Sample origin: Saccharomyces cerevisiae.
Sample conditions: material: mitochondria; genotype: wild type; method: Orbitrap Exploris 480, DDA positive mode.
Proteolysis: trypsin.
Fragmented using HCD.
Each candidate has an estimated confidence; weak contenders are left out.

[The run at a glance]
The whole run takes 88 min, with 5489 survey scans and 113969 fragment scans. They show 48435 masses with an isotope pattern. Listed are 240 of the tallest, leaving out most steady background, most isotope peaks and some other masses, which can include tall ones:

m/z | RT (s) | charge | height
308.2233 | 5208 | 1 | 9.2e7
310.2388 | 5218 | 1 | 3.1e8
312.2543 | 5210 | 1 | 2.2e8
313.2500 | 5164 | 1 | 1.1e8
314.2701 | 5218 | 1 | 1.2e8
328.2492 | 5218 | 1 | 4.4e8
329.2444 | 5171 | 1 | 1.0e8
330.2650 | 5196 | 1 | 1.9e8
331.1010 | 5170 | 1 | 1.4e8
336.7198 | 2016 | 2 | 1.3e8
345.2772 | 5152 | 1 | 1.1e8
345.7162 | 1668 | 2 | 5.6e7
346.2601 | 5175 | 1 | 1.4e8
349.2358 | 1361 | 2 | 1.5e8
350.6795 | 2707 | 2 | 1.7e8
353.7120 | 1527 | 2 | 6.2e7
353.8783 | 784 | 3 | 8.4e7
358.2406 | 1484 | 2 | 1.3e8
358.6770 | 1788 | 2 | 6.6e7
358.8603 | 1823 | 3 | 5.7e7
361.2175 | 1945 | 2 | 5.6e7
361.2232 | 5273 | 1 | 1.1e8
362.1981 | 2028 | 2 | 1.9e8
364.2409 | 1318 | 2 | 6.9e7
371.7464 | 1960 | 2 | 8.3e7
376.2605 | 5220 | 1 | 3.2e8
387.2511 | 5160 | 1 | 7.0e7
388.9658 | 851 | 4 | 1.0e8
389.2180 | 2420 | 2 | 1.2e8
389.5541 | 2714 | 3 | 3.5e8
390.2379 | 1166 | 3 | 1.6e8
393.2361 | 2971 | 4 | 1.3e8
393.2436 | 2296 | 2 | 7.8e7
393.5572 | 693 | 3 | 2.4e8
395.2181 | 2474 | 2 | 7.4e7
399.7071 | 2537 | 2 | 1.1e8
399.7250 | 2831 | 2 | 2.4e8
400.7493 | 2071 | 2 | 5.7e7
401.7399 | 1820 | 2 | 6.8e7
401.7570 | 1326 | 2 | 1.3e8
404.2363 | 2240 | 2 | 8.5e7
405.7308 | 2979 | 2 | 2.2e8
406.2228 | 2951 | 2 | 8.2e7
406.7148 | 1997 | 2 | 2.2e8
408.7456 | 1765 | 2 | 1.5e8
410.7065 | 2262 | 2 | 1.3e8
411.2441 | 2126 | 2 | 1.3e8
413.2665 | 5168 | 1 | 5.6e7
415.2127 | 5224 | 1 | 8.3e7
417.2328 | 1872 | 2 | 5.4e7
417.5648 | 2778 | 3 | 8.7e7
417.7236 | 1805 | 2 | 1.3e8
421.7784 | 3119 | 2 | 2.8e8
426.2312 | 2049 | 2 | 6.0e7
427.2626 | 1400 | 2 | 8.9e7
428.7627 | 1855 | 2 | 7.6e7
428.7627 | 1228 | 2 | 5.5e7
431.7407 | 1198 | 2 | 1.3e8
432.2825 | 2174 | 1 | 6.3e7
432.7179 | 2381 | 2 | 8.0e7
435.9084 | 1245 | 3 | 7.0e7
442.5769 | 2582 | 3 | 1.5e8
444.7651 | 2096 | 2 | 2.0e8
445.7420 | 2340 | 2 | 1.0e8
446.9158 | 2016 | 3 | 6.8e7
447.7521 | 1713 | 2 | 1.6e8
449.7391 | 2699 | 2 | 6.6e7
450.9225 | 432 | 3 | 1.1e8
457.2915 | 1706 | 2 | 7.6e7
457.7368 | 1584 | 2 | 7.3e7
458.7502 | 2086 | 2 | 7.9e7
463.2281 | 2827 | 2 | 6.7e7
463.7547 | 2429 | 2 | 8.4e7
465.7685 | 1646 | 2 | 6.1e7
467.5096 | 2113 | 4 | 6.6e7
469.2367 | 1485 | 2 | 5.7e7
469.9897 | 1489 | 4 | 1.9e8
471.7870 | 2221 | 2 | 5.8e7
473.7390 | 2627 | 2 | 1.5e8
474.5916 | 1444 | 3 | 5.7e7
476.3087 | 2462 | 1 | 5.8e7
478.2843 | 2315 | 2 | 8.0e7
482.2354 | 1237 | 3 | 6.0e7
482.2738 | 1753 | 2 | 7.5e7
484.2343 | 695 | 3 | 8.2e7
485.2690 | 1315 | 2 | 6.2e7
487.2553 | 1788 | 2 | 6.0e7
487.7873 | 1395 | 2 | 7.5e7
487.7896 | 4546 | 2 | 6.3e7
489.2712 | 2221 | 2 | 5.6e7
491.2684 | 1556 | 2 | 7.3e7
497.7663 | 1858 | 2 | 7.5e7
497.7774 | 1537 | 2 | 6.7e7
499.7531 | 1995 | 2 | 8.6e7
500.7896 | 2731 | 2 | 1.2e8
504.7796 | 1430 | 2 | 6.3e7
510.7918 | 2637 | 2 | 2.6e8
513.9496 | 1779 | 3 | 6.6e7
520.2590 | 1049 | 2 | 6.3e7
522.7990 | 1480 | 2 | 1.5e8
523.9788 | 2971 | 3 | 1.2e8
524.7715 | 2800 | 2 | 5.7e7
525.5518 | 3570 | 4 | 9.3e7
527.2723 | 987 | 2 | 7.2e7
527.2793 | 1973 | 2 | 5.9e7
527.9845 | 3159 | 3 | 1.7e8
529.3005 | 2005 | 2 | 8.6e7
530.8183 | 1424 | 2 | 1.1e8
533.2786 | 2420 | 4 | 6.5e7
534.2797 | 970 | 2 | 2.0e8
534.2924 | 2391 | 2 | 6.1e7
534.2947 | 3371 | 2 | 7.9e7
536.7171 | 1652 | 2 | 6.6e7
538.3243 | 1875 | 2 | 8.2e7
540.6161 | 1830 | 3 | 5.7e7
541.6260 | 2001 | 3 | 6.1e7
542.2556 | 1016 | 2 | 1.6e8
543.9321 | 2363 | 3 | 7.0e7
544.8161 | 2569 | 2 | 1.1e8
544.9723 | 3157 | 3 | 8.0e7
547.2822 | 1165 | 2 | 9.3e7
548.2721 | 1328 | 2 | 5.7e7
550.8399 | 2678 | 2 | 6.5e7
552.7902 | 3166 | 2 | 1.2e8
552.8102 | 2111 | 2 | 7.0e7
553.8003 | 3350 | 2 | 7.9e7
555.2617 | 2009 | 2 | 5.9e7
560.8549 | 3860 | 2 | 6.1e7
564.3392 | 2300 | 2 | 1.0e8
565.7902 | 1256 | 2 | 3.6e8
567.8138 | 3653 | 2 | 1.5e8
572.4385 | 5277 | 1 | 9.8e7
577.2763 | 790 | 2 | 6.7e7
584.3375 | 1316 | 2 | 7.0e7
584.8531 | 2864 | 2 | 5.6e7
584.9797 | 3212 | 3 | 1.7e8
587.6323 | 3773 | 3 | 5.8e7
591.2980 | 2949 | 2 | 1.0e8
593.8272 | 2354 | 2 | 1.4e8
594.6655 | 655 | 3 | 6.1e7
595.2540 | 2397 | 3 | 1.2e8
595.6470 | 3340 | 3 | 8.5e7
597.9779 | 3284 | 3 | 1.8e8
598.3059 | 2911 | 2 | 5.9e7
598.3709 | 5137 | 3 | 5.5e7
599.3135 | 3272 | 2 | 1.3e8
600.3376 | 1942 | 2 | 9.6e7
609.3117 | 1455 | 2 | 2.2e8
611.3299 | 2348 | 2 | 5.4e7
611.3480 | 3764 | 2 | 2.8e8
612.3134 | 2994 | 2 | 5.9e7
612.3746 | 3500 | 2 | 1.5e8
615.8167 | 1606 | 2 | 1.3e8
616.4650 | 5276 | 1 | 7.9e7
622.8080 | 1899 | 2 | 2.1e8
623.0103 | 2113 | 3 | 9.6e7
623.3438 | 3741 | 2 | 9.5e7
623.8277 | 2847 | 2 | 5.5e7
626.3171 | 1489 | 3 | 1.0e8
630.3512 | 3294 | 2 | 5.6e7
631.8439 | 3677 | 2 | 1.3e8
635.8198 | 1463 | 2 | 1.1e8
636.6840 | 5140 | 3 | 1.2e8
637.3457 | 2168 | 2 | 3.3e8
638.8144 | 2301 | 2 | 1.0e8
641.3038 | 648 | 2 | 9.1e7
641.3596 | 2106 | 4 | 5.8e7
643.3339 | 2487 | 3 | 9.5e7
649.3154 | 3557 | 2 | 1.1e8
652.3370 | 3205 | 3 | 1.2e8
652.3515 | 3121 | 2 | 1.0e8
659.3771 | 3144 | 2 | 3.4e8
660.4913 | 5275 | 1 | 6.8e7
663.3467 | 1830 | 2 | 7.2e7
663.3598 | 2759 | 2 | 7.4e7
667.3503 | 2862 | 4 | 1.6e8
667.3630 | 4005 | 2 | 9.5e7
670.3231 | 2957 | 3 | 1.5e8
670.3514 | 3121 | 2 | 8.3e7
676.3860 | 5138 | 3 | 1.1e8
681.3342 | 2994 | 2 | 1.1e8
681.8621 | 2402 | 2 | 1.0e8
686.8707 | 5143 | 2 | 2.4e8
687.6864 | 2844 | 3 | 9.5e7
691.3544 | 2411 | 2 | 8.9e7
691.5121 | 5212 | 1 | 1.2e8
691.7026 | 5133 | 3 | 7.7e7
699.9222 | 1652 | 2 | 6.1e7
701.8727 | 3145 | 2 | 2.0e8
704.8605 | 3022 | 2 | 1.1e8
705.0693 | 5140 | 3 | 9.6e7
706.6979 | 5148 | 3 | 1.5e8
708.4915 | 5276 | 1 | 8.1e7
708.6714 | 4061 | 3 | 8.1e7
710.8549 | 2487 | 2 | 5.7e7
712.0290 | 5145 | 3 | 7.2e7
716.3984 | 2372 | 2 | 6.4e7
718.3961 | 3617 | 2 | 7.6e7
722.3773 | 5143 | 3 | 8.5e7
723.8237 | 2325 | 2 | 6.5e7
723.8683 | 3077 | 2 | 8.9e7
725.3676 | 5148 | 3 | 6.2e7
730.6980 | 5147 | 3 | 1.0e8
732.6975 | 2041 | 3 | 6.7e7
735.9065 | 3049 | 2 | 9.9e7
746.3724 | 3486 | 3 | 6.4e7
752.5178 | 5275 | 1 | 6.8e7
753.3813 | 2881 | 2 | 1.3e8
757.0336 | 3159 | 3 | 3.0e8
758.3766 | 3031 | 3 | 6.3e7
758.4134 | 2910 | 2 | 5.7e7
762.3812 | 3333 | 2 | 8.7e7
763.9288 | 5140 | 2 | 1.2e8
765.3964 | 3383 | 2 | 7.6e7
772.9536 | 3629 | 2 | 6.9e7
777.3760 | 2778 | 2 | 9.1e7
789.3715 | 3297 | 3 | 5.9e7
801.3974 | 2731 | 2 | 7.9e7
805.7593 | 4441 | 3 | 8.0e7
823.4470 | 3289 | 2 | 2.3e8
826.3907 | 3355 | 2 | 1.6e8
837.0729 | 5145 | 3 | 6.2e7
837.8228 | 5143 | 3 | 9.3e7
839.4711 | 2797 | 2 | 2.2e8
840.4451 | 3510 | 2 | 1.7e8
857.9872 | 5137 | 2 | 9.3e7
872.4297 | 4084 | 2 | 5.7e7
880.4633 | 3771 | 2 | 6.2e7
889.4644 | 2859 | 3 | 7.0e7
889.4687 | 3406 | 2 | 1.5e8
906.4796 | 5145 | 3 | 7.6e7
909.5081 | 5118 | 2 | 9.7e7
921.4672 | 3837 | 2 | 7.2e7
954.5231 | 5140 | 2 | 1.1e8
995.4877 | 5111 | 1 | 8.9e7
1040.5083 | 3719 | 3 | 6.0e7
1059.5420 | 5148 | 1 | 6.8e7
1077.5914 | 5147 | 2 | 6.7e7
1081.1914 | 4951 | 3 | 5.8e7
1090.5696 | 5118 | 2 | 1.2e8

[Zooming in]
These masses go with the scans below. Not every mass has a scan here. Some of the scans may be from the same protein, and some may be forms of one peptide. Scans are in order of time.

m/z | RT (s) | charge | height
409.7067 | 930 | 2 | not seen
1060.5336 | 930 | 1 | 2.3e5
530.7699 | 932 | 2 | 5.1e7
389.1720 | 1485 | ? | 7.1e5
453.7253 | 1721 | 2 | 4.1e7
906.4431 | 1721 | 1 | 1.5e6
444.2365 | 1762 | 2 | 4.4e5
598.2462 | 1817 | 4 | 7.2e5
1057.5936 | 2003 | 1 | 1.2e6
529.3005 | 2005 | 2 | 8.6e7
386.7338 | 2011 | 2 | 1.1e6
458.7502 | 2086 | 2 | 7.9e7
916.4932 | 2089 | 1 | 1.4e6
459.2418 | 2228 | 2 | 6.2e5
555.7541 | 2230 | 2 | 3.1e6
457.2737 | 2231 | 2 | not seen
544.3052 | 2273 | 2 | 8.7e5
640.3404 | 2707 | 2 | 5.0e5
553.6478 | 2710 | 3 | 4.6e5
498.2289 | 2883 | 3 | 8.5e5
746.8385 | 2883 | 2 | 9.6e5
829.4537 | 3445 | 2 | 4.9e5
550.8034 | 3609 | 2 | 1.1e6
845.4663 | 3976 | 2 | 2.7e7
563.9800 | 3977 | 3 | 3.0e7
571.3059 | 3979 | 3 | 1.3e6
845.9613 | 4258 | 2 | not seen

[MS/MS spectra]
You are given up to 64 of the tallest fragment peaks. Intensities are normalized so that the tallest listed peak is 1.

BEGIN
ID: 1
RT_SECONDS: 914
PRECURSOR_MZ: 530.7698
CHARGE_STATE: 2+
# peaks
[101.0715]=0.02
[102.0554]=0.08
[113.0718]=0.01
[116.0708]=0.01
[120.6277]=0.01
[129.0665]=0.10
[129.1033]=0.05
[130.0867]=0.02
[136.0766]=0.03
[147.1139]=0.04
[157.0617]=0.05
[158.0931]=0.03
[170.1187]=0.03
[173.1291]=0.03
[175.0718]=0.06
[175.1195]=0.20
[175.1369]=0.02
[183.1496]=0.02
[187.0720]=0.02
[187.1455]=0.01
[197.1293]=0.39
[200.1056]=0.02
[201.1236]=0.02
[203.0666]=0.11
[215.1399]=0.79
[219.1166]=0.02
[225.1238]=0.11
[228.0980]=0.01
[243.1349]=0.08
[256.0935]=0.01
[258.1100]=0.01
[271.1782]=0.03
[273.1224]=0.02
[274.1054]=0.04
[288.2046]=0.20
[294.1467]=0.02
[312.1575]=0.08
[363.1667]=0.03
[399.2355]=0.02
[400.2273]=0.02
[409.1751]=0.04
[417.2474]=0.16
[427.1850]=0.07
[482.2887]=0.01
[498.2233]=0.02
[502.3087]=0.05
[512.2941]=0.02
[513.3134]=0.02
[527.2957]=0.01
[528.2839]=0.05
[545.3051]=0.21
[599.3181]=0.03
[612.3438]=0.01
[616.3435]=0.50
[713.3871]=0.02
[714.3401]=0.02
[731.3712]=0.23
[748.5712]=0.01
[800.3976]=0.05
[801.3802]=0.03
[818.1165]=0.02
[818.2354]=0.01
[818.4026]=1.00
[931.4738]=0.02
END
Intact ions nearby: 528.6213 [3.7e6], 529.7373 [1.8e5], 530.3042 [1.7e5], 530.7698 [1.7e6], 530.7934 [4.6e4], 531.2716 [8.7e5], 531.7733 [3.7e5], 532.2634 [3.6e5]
Potential peptides: {"EISDAQEIR": "firm"}
From: External NADH-ubiquinone oxidoreductase 1, mitochondrial (NDE1, P40215)
Assigned peaks:
- 101.0715: immonium Q
- 102.0554: a_1
- 158.0931: y_1-NH3
- 173.1291: int(IS-CO)
- 175.0718: int(SD-CO)
- 175.1195: y_1
- 187.0720: int(DA)
- 200.1056: int(AQ)
- 201.1236: int(IS)
- 203.0666: int(SD)
- 215.1399: a_2
- 225.1238: b_2-H2O
- 243.1349: b_2
- 256.0935: int(SDA-H2O)
- 258.1100: int(QE)
- 271.1782: y_2-NH3
- 274.1054: int(SDA)
- 288.2046: y_2
- 312.1575: b_3-H2O
- 399.2355: y_3-H2O
- 417.2474: y_3
- 427.1850: b_4-H2O
- 498.2233: b_5-H2O
- 527.2957: y_4-H2O
- 528.2839: y_4-NH3
- 545.3051: y_4
- 599.3181: y_5-NH3
- 616.3435: y_5
- 714.3401: y_6-NH3
- 731.3712: y_6
- 800.3976: y_7-H2O
- 801.3802: y_7-NH3
- 818.4026: y_7

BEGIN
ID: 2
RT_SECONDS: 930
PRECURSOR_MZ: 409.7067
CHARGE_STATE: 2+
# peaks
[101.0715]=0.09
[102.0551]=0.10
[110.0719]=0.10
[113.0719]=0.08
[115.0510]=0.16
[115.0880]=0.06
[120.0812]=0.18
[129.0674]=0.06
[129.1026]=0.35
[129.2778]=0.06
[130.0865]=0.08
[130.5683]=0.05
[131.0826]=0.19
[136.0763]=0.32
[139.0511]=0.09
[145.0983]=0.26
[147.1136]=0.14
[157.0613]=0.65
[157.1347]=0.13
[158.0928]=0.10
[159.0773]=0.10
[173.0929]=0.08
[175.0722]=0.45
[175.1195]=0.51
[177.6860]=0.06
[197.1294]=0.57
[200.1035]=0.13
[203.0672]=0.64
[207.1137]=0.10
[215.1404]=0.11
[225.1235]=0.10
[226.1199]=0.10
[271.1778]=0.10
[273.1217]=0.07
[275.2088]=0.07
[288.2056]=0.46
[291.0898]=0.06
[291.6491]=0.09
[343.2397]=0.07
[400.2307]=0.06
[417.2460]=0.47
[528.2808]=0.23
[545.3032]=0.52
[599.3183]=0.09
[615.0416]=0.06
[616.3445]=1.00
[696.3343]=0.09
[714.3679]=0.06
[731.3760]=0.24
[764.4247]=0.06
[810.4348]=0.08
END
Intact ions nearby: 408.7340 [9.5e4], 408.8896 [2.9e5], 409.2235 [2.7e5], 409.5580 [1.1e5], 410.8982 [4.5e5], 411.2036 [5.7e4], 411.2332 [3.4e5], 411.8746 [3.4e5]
Compared with scan 1, this peptide measures about 242.13 Da lighter. The peaks in common include scan 1's y_1, y_2, y_3, y_4, y_5 and y_6.
Potential peptides: {"SDAQEIR": "firm"}
From: External NADH-ubiquinone oxidoreductase 1, mitochondrial (NDE1, P40215)
Assigned peaks:
- 101.0715: immonium Q
- 102.0551: immonium E
- 158.0928: y_1-NH3
- 175.0722: a_2
- 175.1195: y_1
- 200.1035: int(AQ)
- 203.0672: b_2
- 271.1778: y_2-NH3
- 288.2056: y_2
- 417.2460: y_3
- 528.2808: y_4-NH3
- 545.3032: y_4
- 599.3183: y_5-NH3
- 616.3445: y_5
- 731.3760: y_6

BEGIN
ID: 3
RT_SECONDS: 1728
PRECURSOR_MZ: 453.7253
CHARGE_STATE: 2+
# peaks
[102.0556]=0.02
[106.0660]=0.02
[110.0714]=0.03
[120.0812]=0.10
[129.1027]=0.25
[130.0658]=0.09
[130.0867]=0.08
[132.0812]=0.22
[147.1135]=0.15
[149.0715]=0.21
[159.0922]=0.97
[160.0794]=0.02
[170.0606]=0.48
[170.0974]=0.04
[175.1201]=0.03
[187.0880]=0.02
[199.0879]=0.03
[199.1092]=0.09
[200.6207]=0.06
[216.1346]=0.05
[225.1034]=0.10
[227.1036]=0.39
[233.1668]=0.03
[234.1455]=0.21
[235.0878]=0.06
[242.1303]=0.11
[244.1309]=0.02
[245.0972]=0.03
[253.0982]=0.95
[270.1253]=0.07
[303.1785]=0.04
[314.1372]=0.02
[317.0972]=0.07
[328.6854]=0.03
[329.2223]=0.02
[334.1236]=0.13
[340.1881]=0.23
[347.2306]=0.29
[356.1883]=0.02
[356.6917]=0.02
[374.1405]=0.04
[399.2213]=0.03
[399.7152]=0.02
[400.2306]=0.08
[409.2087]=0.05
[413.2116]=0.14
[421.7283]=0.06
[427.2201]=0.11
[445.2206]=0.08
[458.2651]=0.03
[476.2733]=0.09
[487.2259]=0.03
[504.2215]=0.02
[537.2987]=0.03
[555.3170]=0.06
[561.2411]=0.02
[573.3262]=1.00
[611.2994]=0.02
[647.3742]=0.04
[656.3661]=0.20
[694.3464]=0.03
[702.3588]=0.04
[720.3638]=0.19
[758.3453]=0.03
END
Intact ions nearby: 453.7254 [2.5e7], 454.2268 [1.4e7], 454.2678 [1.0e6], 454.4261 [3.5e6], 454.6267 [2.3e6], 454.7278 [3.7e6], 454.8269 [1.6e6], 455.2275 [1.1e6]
Potential peptides: {"WM[Oxidation]PELSK": "firm"}
From: External NADH-ubiquinone oxidoreductase 1, mitochondrial (NDE1, P40215)
Assigned peaks:
- 102.0556: immonium E
- 129.1027: y_1-H2O
- 130.0867: y_1-NH3
- 147.1135: y_1
- 159.0922: immonium W
- 199.1092: int(PE-CO)
- 216.1346: y_2-H2O
- 227.1036: int(PE)
- 234.1455: y_2
- 245.0972: int(M[Oxidation]P)
- 270.1253: b_2-CH4SO
- 329.2223: y_3-H2O
- 334.1236: b_2
- 340.1881: int(PEL)
- 347.2306: y_3
- 374.1405: int(M[Oxidation]PE)
- 421.7283: prec-CH4SO++
- 427.2201: int(PELS)
- 458.2651: y_4-H2O
- 476.2733: y_4
- 487.2259: int(M[Oxidation]PEL)
- 555.3170: y_5-H2O
- 573.3262: y_5
- 656.3661: y_6-CH4SO
- 702.3588: y_6-H2O
- 720.3638: y_6

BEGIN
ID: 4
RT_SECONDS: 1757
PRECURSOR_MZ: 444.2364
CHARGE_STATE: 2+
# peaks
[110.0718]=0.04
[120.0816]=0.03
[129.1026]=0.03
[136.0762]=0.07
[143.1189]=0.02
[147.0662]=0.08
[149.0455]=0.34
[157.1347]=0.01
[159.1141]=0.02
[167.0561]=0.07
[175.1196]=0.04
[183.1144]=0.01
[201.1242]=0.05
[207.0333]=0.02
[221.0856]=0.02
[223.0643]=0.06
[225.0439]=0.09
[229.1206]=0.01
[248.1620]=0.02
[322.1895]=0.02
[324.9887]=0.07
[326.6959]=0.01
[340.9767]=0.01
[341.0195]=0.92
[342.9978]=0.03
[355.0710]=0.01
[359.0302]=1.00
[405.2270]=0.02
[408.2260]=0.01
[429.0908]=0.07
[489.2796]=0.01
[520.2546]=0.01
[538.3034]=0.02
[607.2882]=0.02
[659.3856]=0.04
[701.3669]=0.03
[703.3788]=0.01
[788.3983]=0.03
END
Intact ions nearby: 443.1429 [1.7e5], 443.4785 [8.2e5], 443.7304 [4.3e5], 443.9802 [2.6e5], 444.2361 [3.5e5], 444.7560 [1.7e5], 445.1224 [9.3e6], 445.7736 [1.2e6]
Potential peptides: {"VSYSLYR": "fair"}
From: External NADH-ubiquinone oxidoreductase 1, mitochondrial (NDE1, P40215), if the peptide is right
Assigned peaks:
- 136.0762: immonium Y
- 159.1141: a_2
- 175.1196: y_1
- 538.3034: y_4
- 701.3669: y_5
- 788.3983: y_6

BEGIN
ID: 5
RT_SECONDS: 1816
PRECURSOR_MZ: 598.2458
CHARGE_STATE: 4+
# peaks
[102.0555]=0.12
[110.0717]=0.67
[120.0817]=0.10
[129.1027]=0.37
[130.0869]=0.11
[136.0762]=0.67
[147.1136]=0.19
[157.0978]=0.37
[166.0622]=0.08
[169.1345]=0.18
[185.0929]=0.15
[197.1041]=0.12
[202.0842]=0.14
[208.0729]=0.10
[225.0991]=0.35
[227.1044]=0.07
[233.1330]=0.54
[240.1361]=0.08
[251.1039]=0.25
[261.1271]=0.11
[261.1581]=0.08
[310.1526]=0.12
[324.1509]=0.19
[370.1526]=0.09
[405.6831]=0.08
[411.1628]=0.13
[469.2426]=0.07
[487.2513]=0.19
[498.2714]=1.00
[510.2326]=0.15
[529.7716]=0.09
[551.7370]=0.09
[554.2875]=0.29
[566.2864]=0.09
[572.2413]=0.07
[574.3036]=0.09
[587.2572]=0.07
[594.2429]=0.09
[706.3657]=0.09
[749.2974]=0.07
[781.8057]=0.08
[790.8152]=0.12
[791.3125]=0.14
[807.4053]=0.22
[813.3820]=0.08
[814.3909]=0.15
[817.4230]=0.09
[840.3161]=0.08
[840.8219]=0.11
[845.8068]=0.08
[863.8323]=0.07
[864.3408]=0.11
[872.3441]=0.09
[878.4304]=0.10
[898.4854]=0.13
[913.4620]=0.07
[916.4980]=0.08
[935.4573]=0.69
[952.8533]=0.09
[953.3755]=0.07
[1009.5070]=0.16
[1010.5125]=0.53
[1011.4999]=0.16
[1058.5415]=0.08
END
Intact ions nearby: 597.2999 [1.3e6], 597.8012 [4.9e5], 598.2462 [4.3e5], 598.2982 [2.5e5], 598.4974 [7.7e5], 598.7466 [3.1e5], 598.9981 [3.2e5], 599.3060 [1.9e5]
Potential peptides: {"SHGEVHYYEAEAYDVDPENK + a calcium ion in place of two protons (+37.947 Da) (site open)": "good"}
From: External NADH-ubiquinone oxidoreductase 1, mitochondrial (NDE1, P40215)
Assigned peaks:
- 102.0555: immonium E
- 110.0717: immonium H
- 129.1027: y_1-H2O
- 130.0869: y_1-NH3
- 136.0762: immonium Y
- 147.1136: y_1
- 197.1041: a_2
- 225.0991: b_2
- 261.1581: y_2
- 324.1509: b_6++
- 370.1526: y_6++
- 405.6831: b_7++
- 411.1628: b_4
- 469.2426: y_4-H2O
- 487.2513: y_4
- 510.2326: b_5
- 551.7370: b_9++
- 587.2572: b_10++
- 781.8057: y_13-H2O++
- 790.8152: y_13++
- 791.3125: y_13++ isotope
- 863.8323: y_14-NH3++
- 864.3408: y_14-NH3++ isotope
- 872.3441: y_14++

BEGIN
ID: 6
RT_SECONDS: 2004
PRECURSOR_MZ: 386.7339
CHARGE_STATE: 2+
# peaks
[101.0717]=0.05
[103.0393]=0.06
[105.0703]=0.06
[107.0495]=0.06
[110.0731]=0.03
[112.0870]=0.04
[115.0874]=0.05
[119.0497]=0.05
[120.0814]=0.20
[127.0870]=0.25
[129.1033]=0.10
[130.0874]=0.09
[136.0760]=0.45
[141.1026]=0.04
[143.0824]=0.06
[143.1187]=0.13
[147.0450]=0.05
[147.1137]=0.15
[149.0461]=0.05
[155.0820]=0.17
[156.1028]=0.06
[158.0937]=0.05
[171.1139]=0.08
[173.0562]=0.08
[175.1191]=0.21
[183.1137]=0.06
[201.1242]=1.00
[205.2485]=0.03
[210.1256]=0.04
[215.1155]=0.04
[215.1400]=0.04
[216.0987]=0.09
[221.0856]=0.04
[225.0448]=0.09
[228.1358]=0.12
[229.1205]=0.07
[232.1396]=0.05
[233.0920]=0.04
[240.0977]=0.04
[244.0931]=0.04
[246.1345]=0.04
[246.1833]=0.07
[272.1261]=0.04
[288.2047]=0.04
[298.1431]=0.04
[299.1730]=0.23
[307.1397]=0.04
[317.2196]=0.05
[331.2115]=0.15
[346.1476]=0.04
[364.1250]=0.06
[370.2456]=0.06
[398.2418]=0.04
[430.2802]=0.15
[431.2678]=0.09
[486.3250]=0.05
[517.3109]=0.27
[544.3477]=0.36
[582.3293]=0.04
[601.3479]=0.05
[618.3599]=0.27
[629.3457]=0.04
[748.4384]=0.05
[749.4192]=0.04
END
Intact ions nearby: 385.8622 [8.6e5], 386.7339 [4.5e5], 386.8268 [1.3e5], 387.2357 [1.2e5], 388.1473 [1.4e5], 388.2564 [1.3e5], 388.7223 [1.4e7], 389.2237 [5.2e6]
Potential peptides: {"DILNAVK": "fair"}
From: Long-chain-fatty-acid--CoA ligase 1 (FAA1, P30624), if the peptide is right
Assigned peaks:
- 129.1033: y_1-H2O
- 130.0874: y_1-NH3
- 147.1137: y_1
- 201.1242: a_2
- 229.1205: b_2
- 246.1833: y_2
- 299.1730: int(LNA)
- 317.2196: y_3
- 398.2418: int(LNAV)
- 431.2678: y_4
- 544.3477: y_5

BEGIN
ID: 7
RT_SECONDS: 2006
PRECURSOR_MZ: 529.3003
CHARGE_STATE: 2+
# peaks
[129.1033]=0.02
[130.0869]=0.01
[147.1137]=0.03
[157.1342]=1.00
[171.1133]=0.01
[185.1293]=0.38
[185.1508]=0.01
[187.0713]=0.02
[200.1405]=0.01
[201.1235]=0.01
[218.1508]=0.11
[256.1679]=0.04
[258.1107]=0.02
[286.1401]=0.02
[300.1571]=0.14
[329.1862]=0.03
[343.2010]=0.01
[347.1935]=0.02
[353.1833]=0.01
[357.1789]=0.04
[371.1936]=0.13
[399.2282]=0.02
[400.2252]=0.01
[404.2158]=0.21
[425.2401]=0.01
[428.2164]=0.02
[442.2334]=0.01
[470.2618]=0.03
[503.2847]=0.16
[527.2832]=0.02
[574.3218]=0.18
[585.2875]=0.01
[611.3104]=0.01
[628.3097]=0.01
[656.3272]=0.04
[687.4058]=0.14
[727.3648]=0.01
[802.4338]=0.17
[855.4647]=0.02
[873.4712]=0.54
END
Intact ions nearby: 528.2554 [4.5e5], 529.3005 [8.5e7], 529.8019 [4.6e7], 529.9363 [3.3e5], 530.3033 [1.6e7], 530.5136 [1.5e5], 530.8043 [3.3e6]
Potential peptides: {"AIADLAVGEAK": "firm"}
From: External NADH-ubiquinone oxidoreductase 1, mitochondrial (NDE1, P40215)
Assigned peaks:
- 129.1033: y_1-H2O
- 130.0869: y_1-NH3
- 147.1137: y_1
- 157.1342: a_2
- 171.1133: int(AV)
- 185.1293: b_2
- 187.0713: int(AD)
- 200.1405: y_2-H2O
- 201.1235: y_2-NH3
- 218.1508: y_2
- 256.1679: b_3
- 258.1107: int(GEA)
- 286.1401: int(VGE)
- 300.1571: int(IAD)
- 329.1862: y_3-H2O
- 343.2010: a_4
- 347.1935: y_3
- 353.1833: b_4-H2O
- 357.1789: int(AVGE)
- 371.1936: b_4
- 399.2282: int(DLAV)
- 404.2158: y_4
- 503.2847: y_5
- 574.3218: y_6
- 687.4058: y_7
- 802.4338: y_8
- 855.4647: y_9-H2O
- 873.4712: y_9

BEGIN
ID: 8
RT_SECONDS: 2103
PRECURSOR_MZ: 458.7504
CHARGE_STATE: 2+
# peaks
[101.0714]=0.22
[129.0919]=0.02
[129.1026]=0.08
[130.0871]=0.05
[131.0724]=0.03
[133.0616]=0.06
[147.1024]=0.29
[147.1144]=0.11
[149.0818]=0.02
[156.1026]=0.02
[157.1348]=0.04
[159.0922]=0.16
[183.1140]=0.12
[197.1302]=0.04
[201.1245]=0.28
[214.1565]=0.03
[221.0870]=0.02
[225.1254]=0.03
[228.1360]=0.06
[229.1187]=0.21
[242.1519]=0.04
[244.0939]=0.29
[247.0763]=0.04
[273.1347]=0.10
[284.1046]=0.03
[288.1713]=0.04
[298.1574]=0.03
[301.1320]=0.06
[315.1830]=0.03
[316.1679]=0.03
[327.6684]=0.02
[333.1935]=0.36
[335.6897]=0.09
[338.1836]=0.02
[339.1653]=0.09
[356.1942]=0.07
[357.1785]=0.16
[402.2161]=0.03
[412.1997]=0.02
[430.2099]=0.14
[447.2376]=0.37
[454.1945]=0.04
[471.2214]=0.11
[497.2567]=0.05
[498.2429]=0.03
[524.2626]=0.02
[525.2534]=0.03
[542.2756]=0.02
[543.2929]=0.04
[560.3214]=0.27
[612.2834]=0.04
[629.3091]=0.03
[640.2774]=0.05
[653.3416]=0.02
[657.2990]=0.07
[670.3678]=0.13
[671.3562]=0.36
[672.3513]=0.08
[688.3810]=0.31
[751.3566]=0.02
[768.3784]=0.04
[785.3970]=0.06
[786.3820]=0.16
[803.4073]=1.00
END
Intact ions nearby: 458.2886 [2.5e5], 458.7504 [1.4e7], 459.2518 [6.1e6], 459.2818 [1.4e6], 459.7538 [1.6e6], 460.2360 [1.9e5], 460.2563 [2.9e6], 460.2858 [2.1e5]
Potential peptides: {"IDQLNWK": "firm"}
From: External NADH-ubiquinone oxidoreductase 1, mitochondrial (NDE1, P40215)
Assigned peaks:
- 101.0714: immonium Q
- 129.1026: y_1-H2O
- 130.0871: y_1-NH3
- 147.1144: y_1
- 159.0922: immonium W
- 201.1245: a_2
- 214.1565: int(QL-CO)
- 228.1360: int(LN)
- 229.1187: b_2
- 242.1519: int(QL)
- 244.0939: int(DQ)
- 273.1347: int(NW-CO)
- 301.1320: int(NW)
- 315.1830: y_2-H2O
- 316.1679: y_2-NH3
- 333.1935: y_2
- 339.1653: b_3-H2O
- 356.1942: int(QLN)
- 357.1785: b_3
- 430.2099: y_3-NH3
- 447.2376: y_3
- 471.2214: int(DQLN)
- 542.2756: int(QLNW)
- 543.2929: y_4-NH3
- 560.3214: y_4
- 671.3562: y_5-NH3
- 688.3810: y_5
- 785.3970: y_6-H2O
- 786.3820: y_6-NH3
- 803.4073: y_6

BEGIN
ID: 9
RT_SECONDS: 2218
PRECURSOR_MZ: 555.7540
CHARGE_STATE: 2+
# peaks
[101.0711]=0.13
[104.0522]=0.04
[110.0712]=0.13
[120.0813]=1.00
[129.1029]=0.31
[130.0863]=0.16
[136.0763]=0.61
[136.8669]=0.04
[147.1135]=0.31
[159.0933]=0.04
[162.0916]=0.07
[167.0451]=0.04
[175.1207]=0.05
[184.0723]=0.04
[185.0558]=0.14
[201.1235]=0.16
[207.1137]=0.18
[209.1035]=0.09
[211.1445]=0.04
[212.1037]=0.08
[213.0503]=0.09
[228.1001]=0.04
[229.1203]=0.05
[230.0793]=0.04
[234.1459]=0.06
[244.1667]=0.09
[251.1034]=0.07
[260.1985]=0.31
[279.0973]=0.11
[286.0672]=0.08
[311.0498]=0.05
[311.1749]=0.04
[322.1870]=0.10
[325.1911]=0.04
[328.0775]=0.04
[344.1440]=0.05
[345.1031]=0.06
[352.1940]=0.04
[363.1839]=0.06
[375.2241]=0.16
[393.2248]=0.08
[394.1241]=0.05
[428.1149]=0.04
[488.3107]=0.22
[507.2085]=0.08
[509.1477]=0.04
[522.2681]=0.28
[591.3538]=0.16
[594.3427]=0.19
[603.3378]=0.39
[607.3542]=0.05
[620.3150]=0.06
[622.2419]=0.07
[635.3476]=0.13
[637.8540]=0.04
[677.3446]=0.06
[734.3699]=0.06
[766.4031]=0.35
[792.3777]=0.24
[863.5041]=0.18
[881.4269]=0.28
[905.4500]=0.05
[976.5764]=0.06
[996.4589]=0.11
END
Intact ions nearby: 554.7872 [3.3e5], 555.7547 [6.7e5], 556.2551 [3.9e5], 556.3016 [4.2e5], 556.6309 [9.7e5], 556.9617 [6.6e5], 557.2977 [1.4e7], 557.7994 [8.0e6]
Potential peptides: {"NN[Deamidated]DYDLDLK": "good", "N[Deamidated]NDYDLDLK": "speculative"}
The doubt is over which residue is modified.
From: External NADH-ubiquinone oxidoreductase 1, mitochondrial (NDE1, P40215)
Assigned peaks (first sequence):
- 129.1029: y_1-H2O
- 130.0863: y_1-NH3
- 136.0763: immonium Y
- 147.1135: y_1
- 213.0503: b_2-NH3
- 230.0793: b_2
- 260.1985: y_2
- 328.0775: b_3-NH3
- 345.1031: b_3
- 375.2241: y_3
- 394.1241: int(N[Deamidated]DY)
- 488.3107: y_4
- 507.2085: int(DYDL)
- 603.3378: y_5
- 766.4031: y_6
- 881.4269: y_7
- 996.4589: y_8

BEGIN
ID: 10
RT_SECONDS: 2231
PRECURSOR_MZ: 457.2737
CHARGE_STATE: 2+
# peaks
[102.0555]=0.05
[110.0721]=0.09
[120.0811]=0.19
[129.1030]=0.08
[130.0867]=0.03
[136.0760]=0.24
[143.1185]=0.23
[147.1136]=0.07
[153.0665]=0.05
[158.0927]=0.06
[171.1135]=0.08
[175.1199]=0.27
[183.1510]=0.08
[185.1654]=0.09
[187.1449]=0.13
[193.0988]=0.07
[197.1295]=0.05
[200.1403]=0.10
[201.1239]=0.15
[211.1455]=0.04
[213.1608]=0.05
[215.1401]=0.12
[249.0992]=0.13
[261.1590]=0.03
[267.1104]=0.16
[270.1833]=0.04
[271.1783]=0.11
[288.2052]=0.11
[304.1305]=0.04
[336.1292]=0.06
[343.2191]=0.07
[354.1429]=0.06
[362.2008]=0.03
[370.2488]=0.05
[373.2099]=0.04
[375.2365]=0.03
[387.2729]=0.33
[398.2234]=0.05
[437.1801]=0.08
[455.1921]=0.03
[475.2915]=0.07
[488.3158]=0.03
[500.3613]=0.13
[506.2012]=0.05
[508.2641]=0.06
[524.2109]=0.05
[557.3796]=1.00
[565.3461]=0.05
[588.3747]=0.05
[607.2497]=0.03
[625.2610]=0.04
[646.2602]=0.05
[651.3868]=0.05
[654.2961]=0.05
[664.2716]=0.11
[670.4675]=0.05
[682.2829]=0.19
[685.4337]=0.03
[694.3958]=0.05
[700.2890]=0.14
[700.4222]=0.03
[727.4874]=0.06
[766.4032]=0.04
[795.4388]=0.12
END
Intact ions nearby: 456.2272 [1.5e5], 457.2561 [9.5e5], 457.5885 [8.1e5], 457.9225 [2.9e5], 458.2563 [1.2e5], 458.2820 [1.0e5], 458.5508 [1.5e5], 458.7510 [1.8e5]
Potential peptides: {"DIPIITNK": "good"}
From: tRNA dimethylallyltransferase (MOD5, P07884)
Assigned peaks:
- 129.1030: y_1-H2O
- 130.0867: y_1-NH3
- 147.1136: y_1
- 201.1239: a_2
- 261.1590: y_2
- 343.2191: y_6++
- 362.2008: y_3
- 475.2915: y_4
- 588.3747: y_5
- 685.4337: y_6
Probable second peptide in the scan: EHSTSTGIGLVLR, 3+, precursor 457.26. Ions: y_1 175.1199, b_2 267.1104, y_2 288.2052, b_3 354.1429, y_3 387.2729, b_4 455.1921, y_4 500.3613, y_5 557.3796, y_6 670.4675, y_7 727.4874

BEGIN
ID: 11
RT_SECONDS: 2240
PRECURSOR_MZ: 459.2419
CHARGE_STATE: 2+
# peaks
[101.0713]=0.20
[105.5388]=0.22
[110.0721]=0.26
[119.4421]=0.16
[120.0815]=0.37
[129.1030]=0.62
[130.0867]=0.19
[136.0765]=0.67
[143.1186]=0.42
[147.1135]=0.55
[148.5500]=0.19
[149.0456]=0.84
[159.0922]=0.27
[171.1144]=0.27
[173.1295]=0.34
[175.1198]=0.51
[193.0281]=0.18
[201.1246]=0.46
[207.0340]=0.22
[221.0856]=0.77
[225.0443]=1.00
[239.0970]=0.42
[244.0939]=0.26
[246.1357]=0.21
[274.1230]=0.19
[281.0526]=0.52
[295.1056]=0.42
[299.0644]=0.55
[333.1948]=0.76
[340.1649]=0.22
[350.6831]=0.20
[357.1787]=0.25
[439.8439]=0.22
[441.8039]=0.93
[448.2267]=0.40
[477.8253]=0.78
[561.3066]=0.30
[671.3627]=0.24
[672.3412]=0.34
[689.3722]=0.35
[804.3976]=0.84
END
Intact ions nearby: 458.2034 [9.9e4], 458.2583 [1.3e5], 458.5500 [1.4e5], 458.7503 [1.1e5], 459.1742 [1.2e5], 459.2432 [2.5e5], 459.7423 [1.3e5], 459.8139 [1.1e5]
Relative to scan 8, this peptide measures about 0.98 Da heavier. The peaks in common include scan 8's b_3, y_1 and y_2. Shifted by that mass: that scan's y_3 to 448.2267, y_4 to 561.3066, y_5 to 689.3722, y_6 to 804.3976.
Potential peptides: {"IDQLN[Deamidated]WK": "firm"}
From: External NADH-ubiquinone oxidoreductase 1, mitochondrial (NDE1, P40215)
Assigned peaks:
- 101.0713: immonium Q
- 129.1030: y_1-H2O
- 130.0867: y_1-NH3
- 147.1135: y_1
- 159.0922: immonium W
- 201.1246: a_2
- 333.1948: y_2
- 357.1787: b_3
- 448.2267: y_3
- 561.3066: y_4
- 672.3412: y_5-NH3
- 689.3722: y_5
- 804.3976: y_6

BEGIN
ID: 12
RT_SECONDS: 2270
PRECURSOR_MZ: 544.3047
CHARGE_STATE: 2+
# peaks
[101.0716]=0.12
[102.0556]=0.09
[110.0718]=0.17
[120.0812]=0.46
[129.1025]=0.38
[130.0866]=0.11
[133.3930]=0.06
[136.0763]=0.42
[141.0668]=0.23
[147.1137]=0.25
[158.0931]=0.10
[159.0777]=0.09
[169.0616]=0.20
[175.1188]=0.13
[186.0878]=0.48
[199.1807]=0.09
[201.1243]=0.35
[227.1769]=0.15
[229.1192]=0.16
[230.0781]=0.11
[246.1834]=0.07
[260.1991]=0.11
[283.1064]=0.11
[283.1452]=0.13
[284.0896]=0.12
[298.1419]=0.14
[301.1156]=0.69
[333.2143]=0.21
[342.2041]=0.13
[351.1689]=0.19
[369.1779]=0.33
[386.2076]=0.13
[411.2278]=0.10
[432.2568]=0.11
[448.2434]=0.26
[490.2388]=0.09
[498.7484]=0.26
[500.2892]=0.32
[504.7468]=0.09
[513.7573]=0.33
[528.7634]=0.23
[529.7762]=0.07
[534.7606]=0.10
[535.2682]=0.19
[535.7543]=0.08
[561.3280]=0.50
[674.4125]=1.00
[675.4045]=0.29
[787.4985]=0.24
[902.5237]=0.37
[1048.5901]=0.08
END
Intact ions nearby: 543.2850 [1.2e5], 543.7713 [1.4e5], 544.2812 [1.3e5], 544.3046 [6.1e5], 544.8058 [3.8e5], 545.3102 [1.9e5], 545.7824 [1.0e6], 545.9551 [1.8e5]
Potential peptides: {"ANDIIIDSVK": "firm"}
From: Triacylglycerol lipase 2 (TGL2, P54857)
Assigned peaks:
- 129.1025: y_1-H2O
- 130.0866: y_1-NH3
- 147.1137: y_1
- 158.0931: a_2
- 169.0616: b_2-NH3
- 186.0878: b_2
- 199.1807: int(II-CO)
- 201.1243: int(DI-CO)
- 227.1769: int(II)
- 229.1192: int(DI)
- 230.0781: int(ND)
- 246.1834: y_2
- 283.1064: b_3-H2O
- 284.0896: b_3-NH3
- 301.1156: b_3
- 333.2143: y_3
- 342.2041: int(DII)
- 448.2434: y_4
- 561.3280: y_5
- 674.4125: y_6
- 787.4985: y_7
- 902.5237: y_8

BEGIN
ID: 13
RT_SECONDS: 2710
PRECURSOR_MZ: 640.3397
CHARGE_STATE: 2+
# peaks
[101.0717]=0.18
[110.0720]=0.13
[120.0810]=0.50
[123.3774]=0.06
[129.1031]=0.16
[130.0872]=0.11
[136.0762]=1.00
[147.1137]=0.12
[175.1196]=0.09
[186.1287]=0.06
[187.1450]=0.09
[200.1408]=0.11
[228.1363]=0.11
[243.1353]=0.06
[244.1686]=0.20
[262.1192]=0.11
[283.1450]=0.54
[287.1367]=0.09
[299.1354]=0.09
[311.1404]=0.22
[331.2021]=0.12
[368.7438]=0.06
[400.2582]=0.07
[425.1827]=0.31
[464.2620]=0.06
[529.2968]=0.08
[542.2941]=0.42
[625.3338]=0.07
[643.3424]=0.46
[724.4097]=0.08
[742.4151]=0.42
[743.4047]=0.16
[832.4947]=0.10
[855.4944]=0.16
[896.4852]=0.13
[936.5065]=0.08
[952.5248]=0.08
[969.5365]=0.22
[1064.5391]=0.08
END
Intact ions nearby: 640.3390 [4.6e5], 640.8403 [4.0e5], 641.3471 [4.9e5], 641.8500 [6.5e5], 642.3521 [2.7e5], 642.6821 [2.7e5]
Potential peptides: {"YFNLVTPNSPK": "firm"}
From: Triacylglycerol lipase 2 (TGL2, P54857)
Assigned peaks:
- 120.0810: immonium F
- 129.1031: y_1-H2O
- 130.0872: y_1-NH3
- 136.0762: immonium Y
- 147.1137: y_1
- 200.1408: int(NL-CO)
- 228.1363: int(NL)
- 244.1686: y_2
- 262.1192: int(FN)
- 283.1450: a_2
- 299.1354: int(PNS)
- 311.1404: b_2
- 331.2021: y_3
- 425.1827: b_3
- 542.2941: y_5
- 625.3338: y_6-H2O
- 643.3424: y_6
- 724.4097: y_7-H2O
- 742.4151: y_7
- 855.4944: y_8
- 952.5248: y_9-NH3
- 969.5365: y_9

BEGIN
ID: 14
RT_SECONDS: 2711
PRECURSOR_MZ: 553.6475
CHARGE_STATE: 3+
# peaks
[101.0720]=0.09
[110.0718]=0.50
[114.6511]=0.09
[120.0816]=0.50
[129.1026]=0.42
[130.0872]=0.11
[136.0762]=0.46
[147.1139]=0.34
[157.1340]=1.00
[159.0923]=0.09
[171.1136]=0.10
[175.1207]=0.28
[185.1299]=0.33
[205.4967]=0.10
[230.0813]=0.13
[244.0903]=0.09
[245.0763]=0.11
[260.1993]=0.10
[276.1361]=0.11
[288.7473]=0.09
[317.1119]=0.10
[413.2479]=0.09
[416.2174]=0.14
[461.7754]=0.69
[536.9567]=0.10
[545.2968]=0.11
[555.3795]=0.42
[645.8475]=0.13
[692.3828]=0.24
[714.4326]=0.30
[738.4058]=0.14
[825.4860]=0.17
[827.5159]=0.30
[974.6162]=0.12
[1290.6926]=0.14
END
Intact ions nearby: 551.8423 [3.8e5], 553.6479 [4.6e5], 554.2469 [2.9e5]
Potential peptides: {"AIAISNDFISNRPIK": "firm"}
From: tRNA dimethylallyltransferase (MOD5, P07884)
Assigned peaks:
- 120.0816: immonium F
- 129.1026: y_1-H2O
- 130.0872: y_1-NH3
- 147.1139: y_1
- 157.1340: a_2
- 185.1299: b_2
- 260.1993: y_2
- 317.1119: int(SND)
- 645.8475: y_11++
- 714.4326: y_6
- 827.5159: y_7
- 1290.6926: y_11

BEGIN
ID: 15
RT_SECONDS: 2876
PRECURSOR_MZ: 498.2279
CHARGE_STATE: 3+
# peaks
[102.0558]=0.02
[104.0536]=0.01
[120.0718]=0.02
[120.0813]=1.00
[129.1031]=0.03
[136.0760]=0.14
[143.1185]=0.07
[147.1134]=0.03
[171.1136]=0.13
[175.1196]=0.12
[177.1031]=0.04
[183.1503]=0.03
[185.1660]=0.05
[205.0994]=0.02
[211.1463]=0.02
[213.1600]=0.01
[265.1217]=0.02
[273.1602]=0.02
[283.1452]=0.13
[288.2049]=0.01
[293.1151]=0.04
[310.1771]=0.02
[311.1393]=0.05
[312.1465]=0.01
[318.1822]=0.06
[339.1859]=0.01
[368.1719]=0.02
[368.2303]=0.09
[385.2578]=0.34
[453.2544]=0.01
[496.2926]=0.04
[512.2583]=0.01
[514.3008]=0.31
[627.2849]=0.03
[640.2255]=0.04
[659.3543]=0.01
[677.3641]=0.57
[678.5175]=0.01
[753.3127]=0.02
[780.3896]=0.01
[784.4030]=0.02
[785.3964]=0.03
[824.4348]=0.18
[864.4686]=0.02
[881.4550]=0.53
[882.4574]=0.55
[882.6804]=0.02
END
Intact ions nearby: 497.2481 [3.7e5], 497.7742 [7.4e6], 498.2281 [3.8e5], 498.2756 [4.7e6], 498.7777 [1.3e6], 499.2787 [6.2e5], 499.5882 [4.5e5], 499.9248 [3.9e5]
Potential peptides: {"DHEEELIDAMYK": "good"}
From: Fatty aldehyde dehydrogenase HFD1 (HFD1, Q04458)
Assigned peaks:
- 102.0558: immonium E
- 104.0536: immonium M
- 129.1031: y_1-H2O
- 136.0760: immonium Y
- 147.1134: y_1
- 310.1771: y_2
- 512.2583: y_4
- 627.2849: y_5
- 640.2255: b_5
- 753.3127: b_6
Probable second peptide in the scan: LGFYEPIR, 2+, precursor 497.77. Ions: b_2 171.1136, y_1 175.1196, y_2 288.2049, b_3 318.1822, y_3 385.2578, y_4 514.3008, y_5 677.3641, y_6 824.4348, y_7 881.4550

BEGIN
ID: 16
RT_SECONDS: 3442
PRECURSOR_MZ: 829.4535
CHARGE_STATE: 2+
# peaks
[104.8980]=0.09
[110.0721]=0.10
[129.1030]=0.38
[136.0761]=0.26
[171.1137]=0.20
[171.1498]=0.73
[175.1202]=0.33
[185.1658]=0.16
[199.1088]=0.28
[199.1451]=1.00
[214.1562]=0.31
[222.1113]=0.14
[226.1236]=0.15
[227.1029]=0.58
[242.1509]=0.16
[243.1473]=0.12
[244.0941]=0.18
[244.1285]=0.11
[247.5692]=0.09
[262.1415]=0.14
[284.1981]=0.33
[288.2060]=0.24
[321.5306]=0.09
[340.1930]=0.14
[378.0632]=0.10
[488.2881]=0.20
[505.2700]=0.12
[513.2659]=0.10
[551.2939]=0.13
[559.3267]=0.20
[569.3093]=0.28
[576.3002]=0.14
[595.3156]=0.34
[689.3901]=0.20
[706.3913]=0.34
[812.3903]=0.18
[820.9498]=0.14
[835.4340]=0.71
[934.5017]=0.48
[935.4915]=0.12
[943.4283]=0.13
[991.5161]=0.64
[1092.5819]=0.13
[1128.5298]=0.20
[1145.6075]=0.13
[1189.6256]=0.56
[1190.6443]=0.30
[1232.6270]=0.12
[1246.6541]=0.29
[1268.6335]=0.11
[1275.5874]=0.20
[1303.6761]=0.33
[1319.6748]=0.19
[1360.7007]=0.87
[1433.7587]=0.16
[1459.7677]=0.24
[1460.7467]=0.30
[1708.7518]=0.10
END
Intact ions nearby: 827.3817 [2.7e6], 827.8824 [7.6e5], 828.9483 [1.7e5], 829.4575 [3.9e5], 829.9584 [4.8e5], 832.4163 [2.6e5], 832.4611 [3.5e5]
Potential peptides: {"VVVGGGPTGVEFAAELR": "firm"}
From: External NADH-ubiquinone oxidoreductase 1, mitochondrial (NDE1, P40215)
Assigned peaks:
- 171.1137: int(PT-CO)
- 171.1498: a_2
- 175.1202: y_1
- 199.1088: int(PT)
- 199.1451: b_2
- 288.2060: y_2
- 488.2881: y_4
- 559.3267: y_5
- 595.3156: y_11++
- 706.3913: y_6
- 820.9498: prec-NH3++
- 835.4340: y_7
- 934.5017: y_8
- 991.5161: y_9
- 1092.5819: y_10
- 1189.6256: y_11
- 1246.6541: y_12
- 1303.6761: y_13
- 1360.7007: y_14
- 1459.7677: y_15

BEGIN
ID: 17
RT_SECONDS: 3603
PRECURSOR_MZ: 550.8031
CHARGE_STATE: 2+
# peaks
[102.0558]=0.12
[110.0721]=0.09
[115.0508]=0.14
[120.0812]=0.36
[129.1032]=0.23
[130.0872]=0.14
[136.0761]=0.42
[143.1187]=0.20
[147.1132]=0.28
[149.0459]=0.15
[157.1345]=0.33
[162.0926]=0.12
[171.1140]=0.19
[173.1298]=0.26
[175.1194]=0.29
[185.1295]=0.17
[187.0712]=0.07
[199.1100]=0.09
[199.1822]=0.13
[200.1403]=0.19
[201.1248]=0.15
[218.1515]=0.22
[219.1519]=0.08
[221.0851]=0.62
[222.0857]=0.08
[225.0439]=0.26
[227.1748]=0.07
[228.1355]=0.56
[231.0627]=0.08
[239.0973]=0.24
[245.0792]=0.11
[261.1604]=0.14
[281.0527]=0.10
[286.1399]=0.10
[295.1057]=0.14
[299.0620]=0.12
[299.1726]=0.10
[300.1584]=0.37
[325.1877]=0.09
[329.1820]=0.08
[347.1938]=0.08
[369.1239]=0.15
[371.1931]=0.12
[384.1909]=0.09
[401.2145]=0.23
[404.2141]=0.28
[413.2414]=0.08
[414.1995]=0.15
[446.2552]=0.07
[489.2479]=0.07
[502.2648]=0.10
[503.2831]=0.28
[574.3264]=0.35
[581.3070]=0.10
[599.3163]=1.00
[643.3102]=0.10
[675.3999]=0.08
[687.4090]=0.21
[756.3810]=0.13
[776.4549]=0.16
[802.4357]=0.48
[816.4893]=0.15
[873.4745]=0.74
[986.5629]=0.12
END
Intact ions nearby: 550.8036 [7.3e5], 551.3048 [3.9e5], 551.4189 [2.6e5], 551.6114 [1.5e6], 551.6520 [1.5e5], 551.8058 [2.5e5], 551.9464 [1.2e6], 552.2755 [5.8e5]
Relative to scan 7, the neutral mass is about 43.01 Da heavier. Recurring here: scan 7's y_2, y_3, y_4, y_5, y_6, y_7, y_8 and y_9. Moved by the same mass: that scan's b_2 to 228.1355, b_3 to 299.1726, b_4 to 414.1995.
Potential peptides: {"[Carbamyl]-AIADLAVGEAK": "good"}
From: External NADH-ubiquinone oxidoreductase 1, mitochondrial (NDE1, P40215)
Assigned peaks:
- 102.0558: immonium E
- 115.0508: b_1
- 129.1032: y_1-H2O
- 130.0872: y_1-NH3
- 147.1132: y_1
- 200.1403: a_2
- 201.1248: y_2-NH3
- 218.1515: y_2
- 228.1355: b_2
- 286.1399: int(VGE)
- 299.1726: b_3
- 300.1584: int(IAD)
- 329.1820: y_3-H2O
- 347.1938: y_3
- 371.1931: int(ADLA)
- 404.2141: y_4
- 413.2414: int(IADL)
- 414.1995: b_4
- 503.2831: y_5
- 574.3264: y_6
- 687.4090: y_7
- 802.4357: y_8
- 873.4745: y_9
- 986.5629: y_10

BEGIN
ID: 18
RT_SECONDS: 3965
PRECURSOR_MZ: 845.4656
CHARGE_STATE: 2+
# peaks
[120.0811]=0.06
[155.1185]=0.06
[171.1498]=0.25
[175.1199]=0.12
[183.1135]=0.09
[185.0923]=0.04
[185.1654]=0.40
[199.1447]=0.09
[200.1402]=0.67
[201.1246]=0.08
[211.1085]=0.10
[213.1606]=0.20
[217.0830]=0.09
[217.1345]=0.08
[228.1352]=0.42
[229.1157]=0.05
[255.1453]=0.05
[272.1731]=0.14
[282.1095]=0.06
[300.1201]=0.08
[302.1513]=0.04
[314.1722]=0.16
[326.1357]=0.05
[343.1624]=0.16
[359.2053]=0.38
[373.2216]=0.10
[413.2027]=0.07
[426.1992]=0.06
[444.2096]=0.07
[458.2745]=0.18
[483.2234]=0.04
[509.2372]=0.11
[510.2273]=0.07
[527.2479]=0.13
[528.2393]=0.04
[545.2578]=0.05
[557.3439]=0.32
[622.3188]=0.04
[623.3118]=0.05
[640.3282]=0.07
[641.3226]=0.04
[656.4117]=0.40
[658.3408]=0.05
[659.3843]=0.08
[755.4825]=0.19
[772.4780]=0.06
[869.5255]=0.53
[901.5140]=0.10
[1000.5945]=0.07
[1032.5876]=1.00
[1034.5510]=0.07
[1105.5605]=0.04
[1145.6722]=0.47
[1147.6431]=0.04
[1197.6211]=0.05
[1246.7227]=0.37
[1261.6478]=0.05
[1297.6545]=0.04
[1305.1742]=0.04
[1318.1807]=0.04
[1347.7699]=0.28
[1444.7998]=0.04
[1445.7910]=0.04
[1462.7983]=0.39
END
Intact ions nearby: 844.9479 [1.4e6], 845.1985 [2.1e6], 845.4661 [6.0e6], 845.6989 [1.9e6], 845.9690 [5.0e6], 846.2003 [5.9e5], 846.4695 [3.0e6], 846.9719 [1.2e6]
Potential peptides: {"NLDTTLYNVVVVSPR": "firm"}
From: External NADH-ubiquinone oxidoreductase 1, mitochondrial (NDE1, P40215)
Assigned peaks:
- 171.1498: int(VV-CO)
- 175.1199: y_1
- 185.0923: int(SP)
- 199.1447: int(VV)
- 200.1402: a_2
- 211.1085: b_2-NH3
- 217.0830: int(DT)
- 228.1352: b_2
- 255.1453: y_2-NH3
- 272.1731: y_2
- 326.1357: b_3-NH3
- 343.1624: b_3
- 359.2053: y_3
- 426.1992: b_4-H2O
- 444.2096: b_4
- 458.2745: y_4
- 527.2479: b_5-H2O
- 545.2578: b_5
- 557.3439: y_5
- 640.3282: b_6-H2O
- 641.3226: b_6-NH3
- 656.4117: y_6
- 658.3408: b_6
- 755.4825: y_7
- 869.5255: y_8
- 1032.5876: y_9
- 1145.6722: y_10
- 1246.7227: y_11
- 1347.7699: y_12
- 1462.7983: y_13

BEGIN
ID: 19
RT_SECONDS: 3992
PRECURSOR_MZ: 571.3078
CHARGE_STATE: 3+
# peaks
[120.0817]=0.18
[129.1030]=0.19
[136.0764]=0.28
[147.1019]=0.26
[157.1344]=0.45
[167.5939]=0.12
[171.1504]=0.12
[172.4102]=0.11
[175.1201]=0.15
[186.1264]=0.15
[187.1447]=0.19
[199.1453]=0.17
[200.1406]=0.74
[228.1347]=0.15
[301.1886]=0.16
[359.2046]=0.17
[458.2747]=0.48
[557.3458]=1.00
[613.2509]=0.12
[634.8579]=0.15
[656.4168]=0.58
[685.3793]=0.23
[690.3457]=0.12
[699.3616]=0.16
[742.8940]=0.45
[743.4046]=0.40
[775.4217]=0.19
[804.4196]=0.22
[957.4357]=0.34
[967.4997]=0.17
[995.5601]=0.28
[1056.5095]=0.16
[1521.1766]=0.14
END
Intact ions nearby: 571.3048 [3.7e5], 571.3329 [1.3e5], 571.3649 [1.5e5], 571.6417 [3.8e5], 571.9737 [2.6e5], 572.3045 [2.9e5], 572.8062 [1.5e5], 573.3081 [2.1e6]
Potential peptides: unidentified

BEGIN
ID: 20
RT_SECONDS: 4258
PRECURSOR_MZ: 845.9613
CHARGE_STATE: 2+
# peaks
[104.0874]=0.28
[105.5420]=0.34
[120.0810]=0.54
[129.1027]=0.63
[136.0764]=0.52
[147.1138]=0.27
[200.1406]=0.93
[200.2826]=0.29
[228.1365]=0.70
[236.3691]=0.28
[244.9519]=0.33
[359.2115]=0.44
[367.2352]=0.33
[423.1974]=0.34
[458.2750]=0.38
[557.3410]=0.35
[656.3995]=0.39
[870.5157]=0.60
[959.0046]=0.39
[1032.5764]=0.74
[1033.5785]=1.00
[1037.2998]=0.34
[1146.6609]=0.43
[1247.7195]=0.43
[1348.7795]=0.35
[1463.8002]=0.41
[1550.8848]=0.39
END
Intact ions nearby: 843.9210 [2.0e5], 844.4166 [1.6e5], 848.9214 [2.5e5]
Relative to scan 18, this peptide measures about 0.99 Da heavier. Shared peaks include that scan's b_2, y_3, y_4, y_5 and y_6. Shifted by that mass: that scan's y_8 to 870.5157, y_9 to 1033.5785, y_10 to 1146.6609, y_11 to 1247.7195, y_12 to 1348.7795.
Potential peptides: {"NLDTTLYN[Deamidated]VVVVSPR": "good"}
From: External NADH-ubiquinone oxidoreductase 1, mitochondrial (NDE1, P40215)
Assigned peaks:
- 136.0764: immonium Y
- 200.1406: a_2
- 228.1365: b_2
- 359.2115: y_3
- 458.2750: y_4
- 557.3410: y_5
- 656.3995: y_6
- 870.5157: y_8
- 1033.5785: y_9
- 1146.6609: y_10
- 1247.7195: y_11
- 1348.7795: y_12
- 1463.8002: y_13

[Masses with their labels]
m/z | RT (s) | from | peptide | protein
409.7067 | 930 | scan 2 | SDAQEIR | NDE1
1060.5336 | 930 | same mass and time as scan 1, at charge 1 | EISDAQEIR | NDE1
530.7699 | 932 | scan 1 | EISDAQEIR | NDE1
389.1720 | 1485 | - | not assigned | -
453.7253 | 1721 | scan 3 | WM[Oxidation]PELSK | NDE1
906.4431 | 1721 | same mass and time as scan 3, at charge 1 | WM[Oxidation]PELSK | NDE1
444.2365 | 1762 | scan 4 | VSYSLYR (uncertain) | NDE1, if the peptide is right
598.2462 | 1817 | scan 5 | SHGEVHYYEAEAYDVDPENK plus a calcium ion in place of two protons (+37.947 Da), site not determined | NDE1
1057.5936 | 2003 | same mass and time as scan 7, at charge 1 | AIADLAVGEAK | NDE1
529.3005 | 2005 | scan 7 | AIADLAVGEAK | NDE1
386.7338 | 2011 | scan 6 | DILNAVK (uncertain) | FAA1, if the peptide is right
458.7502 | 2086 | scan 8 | IDQLNWK | NDE1
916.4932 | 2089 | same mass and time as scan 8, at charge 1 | IDQLNWK | NDE1
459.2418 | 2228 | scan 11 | IDQLN[Deamidated]WK | NDE1
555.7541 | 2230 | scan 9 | NN[Deamidated]DYDLDLK (site uncertain) | NDE1
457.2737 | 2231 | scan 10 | DIPIITNK | MOD5
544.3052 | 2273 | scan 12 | ANDIIIDSVK | TGL2
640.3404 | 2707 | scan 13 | YFNLVTPNSPK | TGL2
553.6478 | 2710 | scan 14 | AIAISNDFISNRPIK | MOD5
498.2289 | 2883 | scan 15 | DHEEELIDAMYK | HFD1
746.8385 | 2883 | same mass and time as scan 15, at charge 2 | DHEEELIDAMYK | HFD1
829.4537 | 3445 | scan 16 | VVVGGGPTGVEFAAELR | NDE1
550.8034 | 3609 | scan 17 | [Carbamyl]-AIADLAVGEAK | NDE1
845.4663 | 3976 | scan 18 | NLDTTLYNVVVVSPR | NDE1
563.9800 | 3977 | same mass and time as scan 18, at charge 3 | NLDTTLYNVVVVSPR | NDE1
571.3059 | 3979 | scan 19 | not assigned | -
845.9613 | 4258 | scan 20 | NLDTTLYN[Deamidated]VVVVSPR | NDE1

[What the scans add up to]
- Scans 1, 2, 3, 5, 7, 8, 9, 11, 16, 17, 18 and 20: 9 peptides of External NADH-ubiquinone oxidoreductase 1, mitochondrial (NDE1, P40215). These scans cover residues 130-144, 177-196, 206-214, 243-251, 278-294, 304-310, 456-462 and 505-515 of its 560 residues. Scan 4 may belong here too.
- Scans 10 and 14: 2 peptides of tRNA dimethylallyltransferase (MOD5, P07884). These scans cover residues 53-60 and 331-345 of its 428 residues.
- Scans 12 and 13: 2 peptides of Triacylglycerol lipase 2 (TGL2, P54857). These scans cover residues 7-16 and 214-224 of its 326 residues.